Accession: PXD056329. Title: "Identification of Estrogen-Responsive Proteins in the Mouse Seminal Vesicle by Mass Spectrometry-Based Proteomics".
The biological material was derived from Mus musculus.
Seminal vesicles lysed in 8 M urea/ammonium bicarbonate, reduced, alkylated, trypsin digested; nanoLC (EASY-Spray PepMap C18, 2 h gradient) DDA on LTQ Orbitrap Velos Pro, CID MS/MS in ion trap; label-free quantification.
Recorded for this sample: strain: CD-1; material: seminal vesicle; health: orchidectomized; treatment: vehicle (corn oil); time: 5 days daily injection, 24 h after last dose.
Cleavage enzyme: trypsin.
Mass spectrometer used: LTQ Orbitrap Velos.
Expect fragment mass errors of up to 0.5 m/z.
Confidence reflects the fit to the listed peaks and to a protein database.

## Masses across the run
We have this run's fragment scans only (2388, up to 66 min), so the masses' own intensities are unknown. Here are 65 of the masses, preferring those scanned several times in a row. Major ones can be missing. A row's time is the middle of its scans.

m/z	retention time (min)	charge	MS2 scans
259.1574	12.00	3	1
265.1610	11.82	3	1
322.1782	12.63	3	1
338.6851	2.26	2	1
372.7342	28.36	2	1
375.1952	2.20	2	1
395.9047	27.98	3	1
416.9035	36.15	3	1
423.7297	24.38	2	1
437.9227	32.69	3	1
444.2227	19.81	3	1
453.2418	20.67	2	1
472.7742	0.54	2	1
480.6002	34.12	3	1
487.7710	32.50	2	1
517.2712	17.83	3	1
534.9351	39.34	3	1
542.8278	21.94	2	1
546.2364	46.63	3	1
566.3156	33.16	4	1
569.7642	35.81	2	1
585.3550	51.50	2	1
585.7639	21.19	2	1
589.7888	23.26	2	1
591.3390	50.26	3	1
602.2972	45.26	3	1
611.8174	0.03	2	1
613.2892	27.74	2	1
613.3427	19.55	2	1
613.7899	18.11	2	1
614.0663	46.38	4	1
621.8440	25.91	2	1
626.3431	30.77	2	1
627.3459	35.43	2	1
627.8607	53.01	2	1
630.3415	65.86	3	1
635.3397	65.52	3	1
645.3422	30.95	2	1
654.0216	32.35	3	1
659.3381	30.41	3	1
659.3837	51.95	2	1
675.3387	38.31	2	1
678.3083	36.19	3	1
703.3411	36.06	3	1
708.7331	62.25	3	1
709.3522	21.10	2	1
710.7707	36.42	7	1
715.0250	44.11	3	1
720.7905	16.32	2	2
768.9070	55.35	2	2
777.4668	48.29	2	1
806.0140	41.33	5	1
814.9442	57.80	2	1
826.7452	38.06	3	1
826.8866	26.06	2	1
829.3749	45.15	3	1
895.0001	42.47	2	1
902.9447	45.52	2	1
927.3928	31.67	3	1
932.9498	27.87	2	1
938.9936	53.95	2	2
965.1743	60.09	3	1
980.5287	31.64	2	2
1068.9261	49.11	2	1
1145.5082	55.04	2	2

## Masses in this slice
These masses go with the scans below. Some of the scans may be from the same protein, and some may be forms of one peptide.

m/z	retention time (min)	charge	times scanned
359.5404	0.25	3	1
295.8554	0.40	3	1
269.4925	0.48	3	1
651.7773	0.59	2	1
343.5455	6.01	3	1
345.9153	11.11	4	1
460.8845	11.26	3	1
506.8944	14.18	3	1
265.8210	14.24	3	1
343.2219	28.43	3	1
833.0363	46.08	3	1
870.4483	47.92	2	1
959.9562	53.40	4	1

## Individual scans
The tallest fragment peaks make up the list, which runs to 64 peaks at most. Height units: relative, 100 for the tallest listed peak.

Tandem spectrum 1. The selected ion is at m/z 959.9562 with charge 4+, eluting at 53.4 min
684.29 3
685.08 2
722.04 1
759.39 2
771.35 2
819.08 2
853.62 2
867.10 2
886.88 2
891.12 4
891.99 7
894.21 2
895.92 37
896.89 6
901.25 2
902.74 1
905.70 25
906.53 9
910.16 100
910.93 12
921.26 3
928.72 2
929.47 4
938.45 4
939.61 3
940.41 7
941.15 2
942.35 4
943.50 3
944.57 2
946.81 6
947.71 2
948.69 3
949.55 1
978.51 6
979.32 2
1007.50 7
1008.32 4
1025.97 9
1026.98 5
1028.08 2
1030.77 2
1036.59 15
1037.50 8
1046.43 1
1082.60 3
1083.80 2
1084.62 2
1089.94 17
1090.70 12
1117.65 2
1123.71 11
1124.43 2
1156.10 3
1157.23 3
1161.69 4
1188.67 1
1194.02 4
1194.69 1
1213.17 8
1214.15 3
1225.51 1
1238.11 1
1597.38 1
Peak identities: 1025.97 y18^2, 1082.60 y19^2, 1036.59 y28^3, 1089.94 y29^3, 1123.71 y30^3
Plausible peptides:
1. SLGPNTC(+57.02)SSN(+0.98)GSSLYFIHGPNLYC(+57.02)YSSIDKLNAAK - 0.65
2. SLGPN(+0.98)TC(+57.02)SSNGSSLYFIHGPNLYC(+57.02)YSSIDKLNAAK - 0.15
3. SLGPNTC(+57.02)SSNGSSLYFIHGPNLYC(+57.02)YSSIDKLNAAK isolated at M+1 - 0.10

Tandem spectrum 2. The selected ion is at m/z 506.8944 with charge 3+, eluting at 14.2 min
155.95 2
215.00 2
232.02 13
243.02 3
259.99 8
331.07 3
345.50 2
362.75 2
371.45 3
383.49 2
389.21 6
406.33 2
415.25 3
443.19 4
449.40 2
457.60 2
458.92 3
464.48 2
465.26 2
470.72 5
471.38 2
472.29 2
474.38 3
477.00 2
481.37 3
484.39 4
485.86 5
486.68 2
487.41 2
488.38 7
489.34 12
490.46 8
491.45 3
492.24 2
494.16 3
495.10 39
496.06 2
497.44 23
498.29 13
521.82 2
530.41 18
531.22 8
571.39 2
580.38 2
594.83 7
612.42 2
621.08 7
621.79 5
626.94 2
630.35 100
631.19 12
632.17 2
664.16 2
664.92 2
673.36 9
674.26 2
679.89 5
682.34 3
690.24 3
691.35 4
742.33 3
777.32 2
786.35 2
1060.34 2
Peak identities: 742.33 y5, 415.25 y6^2, 594.83 y9^2, 331.07 b3, 690.24 b6, 777.32 b7, 389.21 b7^2
Plausible peptides:
1. SNELVM(+15.99)SC(+57.02)PYFR - 0.85

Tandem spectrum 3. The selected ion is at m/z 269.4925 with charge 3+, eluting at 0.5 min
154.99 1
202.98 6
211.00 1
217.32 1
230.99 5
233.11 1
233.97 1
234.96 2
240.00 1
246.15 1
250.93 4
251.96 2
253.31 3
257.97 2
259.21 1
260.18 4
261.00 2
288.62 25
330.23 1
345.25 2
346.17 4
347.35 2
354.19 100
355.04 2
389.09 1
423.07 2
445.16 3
Peak identities: 346.17 y3, 445.16 y4, 288.62 y5^2, 354.19 y6^2, 202.98 a2
Plausible peptides:
1. VMMVAKK - 0.99

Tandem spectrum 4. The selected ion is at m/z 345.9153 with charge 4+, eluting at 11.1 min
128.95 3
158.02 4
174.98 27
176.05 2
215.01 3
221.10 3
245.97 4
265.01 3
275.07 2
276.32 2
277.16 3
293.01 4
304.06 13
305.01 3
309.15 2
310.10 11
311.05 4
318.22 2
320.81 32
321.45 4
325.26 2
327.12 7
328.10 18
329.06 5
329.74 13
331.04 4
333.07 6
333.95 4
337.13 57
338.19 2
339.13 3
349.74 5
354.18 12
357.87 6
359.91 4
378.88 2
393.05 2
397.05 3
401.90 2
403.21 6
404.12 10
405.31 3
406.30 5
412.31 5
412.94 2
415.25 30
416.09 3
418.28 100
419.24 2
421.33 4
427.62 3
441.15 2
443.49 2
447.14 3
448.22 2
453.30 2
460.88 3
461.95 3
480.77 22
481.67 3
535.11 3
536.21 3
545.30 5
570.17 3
Peak identities: 174.98 y1, 304.06 y2, 441.15 y3, 570.17 y4, 415.25 y6^2, 480.77 y7^2, 320.81 y7^3, 418.28 y9^3, 421.33 b3, 404.12 b3-NH3, 405.31 b3-NH3 13C
Plausible peptides:
1. KYEMMKEHER - 0.99

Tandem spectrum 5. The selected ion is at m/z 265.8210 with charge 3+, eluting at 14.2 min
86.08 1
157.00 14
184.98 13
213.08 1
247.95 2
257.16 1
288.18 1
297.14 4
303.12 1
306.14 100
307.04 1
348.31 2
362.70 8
Peak identities: 306.14 y5^2, 362.70 y6^2, 184.98 b2, 297.14 y5-H2O^2, 157.00 a2 or y1-H2O
Plausible peptides:
1. AIADHIR - 0.99

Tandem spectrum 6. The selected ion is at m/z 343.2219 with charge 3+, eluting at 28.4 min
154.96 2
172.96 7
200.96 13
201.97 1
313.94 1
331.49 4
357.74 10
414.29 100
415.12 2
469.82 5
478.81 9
Peak identities: 357.74 y6^2, 414.29 y7^2, 478.81 y8^2, 200.96 b2, 469.82 y8-H2O^2, 172.96 a2
Plausible peptides:
1. AEILNLVKK - 0.90

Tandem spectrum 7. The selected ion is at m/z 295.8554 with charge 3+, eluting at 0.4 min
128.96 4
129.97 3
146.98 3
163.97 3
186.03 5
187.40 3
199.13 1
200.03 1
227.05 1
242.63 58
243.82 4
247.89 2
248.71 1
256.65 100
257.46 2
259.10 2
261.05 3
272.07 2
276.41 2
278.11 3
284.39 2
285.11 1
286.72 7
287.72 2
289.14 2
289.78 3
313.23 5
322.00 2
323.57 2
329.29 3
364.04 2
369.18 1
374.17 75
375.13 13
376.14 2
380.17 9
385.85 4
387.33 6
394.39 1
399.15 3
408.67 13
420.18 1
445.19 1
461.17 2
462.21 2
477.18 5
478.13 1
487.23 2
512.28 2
Peak identities: 146.98 y1, 261.05 y2, 374.17 y3, 487.23 y4, 186.03 b2, 399.15 b4, 256.65 b5^2, 313.23 b6^2, 375.13 y3 13C
Plausible peptides:
1. GKNVLINK - 0.95

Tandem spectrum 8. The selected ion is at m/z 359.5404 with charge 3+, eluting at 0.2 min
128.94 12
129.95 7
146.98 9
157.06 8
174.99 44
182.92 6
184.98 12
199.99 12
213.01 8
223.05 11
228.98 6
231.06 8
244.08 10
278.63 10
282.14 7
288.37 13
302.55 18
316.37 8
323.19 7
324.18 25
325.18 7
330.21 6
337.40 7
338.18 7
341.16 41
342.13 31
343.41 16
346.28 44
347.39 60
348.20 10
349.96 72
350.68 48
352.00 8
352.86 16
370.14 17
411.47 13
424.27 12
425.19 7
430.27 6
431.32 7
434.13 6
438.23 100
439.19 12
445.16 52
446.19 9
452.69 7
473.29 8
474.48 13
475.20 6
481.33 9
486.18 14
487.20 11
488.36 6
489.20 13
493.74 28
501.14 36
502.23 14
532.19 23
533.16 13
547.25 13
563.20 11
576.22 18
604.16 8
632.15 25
Peak identities: 146.98 y1, 346.28 y3, 445.16 y4, 223.05 y4^2, 576.22 y5, 370.14 b3, 501.14 b4, 632.15 b5, 446.19 y4 13C, 502.23 b4 13C
Plausible peptides:
1. NRVMMVAKK - 0.95

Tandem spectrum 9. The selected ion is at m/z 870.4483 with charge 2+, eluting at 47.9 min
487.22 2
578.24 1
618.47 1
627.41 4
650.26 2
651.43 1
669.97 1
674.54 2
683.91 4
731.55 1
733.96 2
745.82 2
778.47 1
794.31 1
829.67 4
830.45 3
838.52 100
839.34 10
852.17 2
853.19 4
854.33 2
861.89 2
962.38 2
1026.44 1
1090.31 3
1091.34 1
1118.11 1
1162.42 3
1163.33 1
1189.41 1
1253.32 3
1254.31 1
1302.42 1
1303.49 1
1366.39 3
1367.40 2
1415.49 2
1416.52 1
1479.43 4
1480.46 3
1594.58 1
Peak identities: 650.26 y5, 1162.42 y9, 1090.31 b9, 1253.32 b10, 1366.39 b11, 683.91 b11^2, 1479.43 b12, 1091.34 b9 13C, 1163.33 y9 13C, 1254.31 b10 13C, 1367.40 b11 13C, 1480.46 b12 13C
Plausible peptides:
1. M(+15.99)MALDREVQYLLNK - 0.55
2. MM(+15.99)ALDREVQYLLNK - 0.40

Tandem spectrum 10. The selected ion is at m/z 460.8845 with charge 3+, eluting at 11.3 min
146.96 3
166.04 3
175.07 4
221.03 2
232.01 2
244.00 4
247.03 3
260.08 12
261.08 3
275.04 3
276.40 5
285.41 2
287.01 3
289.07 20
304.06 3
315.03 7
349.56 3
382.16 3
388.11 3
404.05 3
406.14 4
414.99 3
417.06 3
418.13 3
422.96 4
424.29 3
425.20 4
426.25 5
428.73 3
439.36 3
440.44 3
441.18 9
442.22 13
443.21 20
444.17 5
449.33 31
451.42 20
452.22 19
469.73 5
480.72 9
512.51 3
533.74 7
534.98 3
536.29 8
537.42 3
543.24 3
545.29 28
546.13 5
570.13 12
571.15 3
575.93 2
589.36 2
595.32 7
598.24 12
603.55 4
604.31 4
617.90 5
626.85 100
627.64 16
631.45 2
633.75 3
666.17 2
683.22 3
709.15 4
Same neutral mass as scan 4, at another charge and at about the same time. Recurring here: scan 4's y1, y2, y3, y4 and y7^2.
Peak identities: 175.07 y1, 304.06 y2, 441.18 y3, 570.13 y4, 480.72 y7^2, 545.29 y8^2, 626.85 y9^2, 683.22 b5, 571.15 y4 13C
Plausible peptides:
1. KYEMMKEHER - 0.99

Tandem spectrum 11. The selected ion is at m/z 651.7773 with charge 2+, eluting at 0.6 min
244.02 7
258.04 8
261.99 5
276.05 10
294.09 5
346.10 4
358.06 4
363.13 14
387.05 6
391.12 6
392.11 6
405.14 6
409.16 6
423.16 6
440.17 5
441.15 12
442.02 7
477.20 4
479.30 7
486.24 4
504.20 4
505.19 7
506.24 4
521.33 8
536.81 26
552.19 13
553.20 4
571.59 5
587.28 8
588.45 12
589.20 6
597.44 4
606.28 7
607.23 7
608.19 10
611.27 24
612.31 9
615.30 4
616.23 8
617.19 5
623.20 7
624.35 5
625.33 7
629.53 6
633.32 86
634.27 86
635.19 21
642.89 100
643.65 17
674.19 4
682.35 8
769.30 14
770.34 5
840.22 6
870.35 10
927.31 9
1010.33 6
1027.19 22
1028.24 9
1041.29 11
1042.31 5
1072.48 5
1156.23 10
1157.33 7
Peak identities: 276.05 y2, 405.14 y3, 552.19 y4, 840.22 y6, 927.31 y7, 1041.29 y8, 261.99 b2, 623.20 b5, 1027.19 b8, 1156.23 b9, 258.04 y2-H2O, 387.05 y3-H2O, 244.02 b2-H2O, 358.06 b3-H2O, 1010.33 b8-NH3, 642.89 prec-H2O^2, 553.20 y4 13C, 1028.24 b8 13C, 1042.31 y8 13C, 1157.33 b9 13C
Plausible peptides:
1. C(+57.02)TNSC(+57.02)KFEEK - 0.99

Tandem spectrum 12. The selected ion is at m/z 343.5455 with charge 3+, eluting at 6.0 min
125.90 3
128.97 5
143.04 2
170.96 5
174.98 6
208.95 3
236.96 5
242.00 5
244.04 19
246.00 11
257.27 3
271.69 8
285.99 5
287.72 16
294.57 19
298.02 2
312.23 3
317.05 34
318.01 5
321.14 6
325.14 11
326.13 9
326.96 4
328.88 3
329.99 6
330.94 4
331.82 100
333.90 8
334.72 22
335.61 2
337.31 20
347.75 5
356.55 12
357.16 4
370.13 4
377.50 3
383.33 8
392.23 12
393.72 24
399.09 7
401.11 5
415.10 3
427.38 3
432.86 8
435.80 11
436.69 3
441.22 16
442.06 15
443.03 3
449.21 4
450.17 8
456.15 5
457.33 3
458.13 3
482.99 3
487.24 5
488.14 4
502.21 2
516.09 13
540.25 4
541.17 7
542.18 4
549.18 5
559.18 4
Peak identities: 317.05 y3, 487.24 y5, 244.04 y5^2, 257.27 b2, 356.55 b6^2, 432.86 b8-H2O^2
Plausible peptides:
1. KQREAVLGK - 0.50
2. REVKDLLR - 0.20

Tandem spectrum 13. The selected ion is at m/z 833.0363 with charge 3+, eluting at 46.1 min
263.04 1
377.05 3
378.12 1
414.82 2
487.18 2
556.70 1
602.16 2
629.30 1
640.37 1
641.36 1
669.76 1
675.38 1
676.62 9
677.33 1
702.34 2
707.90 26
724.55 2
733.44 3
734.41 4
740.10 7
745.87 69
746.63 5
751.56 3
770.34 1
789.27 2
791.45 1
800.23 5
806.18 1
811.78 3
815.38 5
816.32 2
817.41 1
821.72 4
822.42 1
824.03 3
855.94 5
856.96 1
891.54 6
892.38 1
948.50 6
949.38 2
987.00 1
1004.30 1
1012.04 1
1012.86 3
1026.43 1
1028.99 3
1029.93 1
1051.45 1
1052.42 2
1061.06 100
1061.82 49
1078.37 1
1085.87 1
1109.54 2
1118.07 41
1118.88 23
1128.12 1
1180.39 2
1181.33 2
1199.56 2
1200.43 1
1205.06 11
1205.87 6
Peak identities: 676.62 y10^2, 855.94 y13^2, 891.54 y14^2, 948.50 y15^2, 1061.06 y17^2, 707.90 y17^3, 1118.07 y18^2, 745.87 y18^3, 1199.56 y19^2, 800.23 y19^3, 377.05 b3, 378.12 b3 13C
Plausible peptides:
1. VYNPQNAEDDM(+15.99)IEMEEERLR - 0.60
2. VYNPQNAEDDMIEM(+15.99)EEERLR - 0.35

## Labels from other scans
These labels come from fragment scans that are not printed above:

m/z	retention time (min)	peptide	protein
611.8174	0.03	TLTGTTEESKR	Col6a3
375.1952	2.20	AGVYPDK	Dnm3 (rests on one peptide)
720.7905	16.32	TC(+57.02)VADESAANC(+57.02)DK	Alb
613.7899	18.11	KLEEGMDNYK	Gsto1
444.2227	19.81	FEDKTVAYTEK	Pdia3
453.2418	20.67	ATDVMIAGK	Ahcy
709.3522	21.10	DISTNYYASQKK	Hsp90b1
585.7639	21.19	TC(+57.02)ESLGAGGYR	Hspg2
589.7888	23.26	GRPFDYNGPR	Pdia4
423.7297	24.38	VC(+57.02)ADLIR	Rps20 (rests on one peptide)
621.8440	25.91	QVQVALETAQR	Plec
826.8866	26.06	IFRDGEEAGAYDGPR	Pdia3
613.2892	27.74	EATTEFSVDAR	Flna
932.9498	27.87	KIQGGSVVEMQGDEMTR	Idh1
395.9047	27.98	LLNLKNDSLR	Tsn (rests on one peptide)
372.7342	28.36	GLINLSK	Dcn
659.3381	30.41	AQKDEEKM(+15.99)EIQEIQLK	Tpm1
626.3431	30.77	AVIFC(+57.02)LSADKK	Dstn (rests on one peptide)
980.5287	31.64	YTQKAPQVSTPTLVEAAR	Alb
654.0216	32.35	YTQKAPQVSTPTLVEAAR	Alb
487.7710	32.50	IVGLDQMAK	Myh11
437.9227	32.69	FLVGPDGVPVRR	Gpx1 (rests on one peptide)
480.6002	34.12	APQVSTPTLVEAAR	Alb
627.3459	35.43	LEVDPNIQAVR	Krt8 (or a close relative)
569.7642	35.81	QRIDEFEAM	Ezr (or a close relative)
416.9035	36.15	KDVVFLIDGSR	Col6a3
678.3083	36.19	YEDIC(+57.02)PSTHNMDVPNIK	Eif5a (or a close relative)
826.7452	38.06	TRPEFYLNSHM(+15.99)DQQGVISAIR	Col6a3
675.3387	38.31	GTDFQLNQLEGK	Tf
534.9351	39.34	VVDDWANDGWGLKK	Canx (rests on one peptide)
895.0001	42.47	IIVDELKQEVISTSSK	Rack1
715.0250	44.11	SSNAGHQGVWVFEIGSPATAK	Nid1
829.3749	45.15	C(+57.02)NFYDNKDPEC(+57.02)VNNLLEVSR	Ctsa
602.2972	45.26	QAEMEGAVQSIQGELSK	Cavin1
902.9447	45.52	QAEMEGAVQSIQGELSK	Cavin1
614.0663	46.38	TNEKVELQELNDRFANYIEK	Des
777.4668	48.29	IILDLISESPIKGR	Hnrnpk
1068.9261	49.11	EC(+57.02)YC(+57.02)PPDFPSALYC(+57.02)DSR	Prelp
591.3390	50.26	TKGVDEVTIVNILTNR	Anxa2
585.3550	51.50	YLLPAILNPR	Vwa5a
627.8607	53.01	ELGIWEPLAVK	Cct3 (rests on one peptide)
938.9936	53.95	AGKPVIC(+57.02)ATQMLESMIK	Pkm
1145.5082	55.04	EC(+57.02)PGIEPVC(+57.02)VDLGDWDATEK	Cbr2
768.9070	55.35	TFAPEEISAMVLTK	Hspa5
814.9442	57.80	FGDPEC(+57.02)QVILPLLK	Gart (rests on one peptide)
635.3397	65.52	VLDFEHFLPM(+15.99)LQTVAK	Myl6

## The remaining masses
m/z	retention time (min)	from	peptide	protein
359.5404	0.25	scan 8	NRVMMVAKK	Pdia3
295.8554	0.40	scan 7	GKNVLINK	Calr
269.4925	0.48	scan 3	VMMVAKK	Pdia3
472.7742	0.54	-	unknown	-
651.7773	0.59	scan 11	C(+57.02)TNSC(+57.02)KFEEK	Pate6
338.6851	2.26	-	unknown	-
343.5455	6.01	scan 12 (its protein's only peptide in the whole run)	KQREAVLGK (only a guess)	Ccdc187, if the peptide is right (rests on one peptide)
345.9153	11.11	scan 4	KYEMMKEHER	Nucb2
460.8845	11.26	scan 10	KYEMMKEHER	Nucb2
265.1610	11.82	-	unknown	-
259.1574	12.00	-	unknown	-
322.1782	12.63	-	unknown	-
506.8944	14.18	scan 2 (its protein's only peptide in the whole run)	SNELVM(+15.99)SC(+57.02)PYFR	Sipa1l1 (rests on one peptide)
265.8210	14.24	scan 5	AIADHIR	Mdh1
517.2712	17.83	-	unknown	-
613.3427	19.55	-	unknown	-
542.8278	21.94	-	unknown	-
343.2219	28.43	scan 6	AEILNLVKK	Col6a3
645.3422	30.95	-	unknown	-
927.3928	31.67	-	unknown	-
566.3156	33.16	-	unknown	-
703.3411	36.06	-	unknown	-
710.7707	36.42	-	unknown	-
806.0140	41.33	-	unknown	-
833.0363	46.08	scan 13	VYNPQNAEDDM(+15.99)IEMEEERLR (site uncertain)	Nucb2
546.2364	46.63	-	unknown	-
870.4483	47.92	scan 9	M(+15.99)MALDREVQYLLNK (site uncertain)	Hyou1
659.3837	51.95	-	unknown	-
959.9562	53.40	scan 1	SLGPNTC(+57.02)SSN(+0.98)GSSLYFIHGPNLYC(+57.02)YSSIDKLNAAK (modification uncertain)	Hpx
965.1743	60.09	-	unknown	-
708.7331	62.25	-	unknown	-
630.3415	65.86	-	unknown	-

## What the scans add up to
- Scans 3 and 8: 2 peptides of Protein disulfide-isomerase A3 (Pdia3, P27773). These scans cover residues 281-289 of its 505 residues.
- Scans 4, 10 and 13: 2 peptides of Nucleobindin-2 (Nucb2, P81117). These scans cover residues 179-188 and 277-296 of its 420 residues.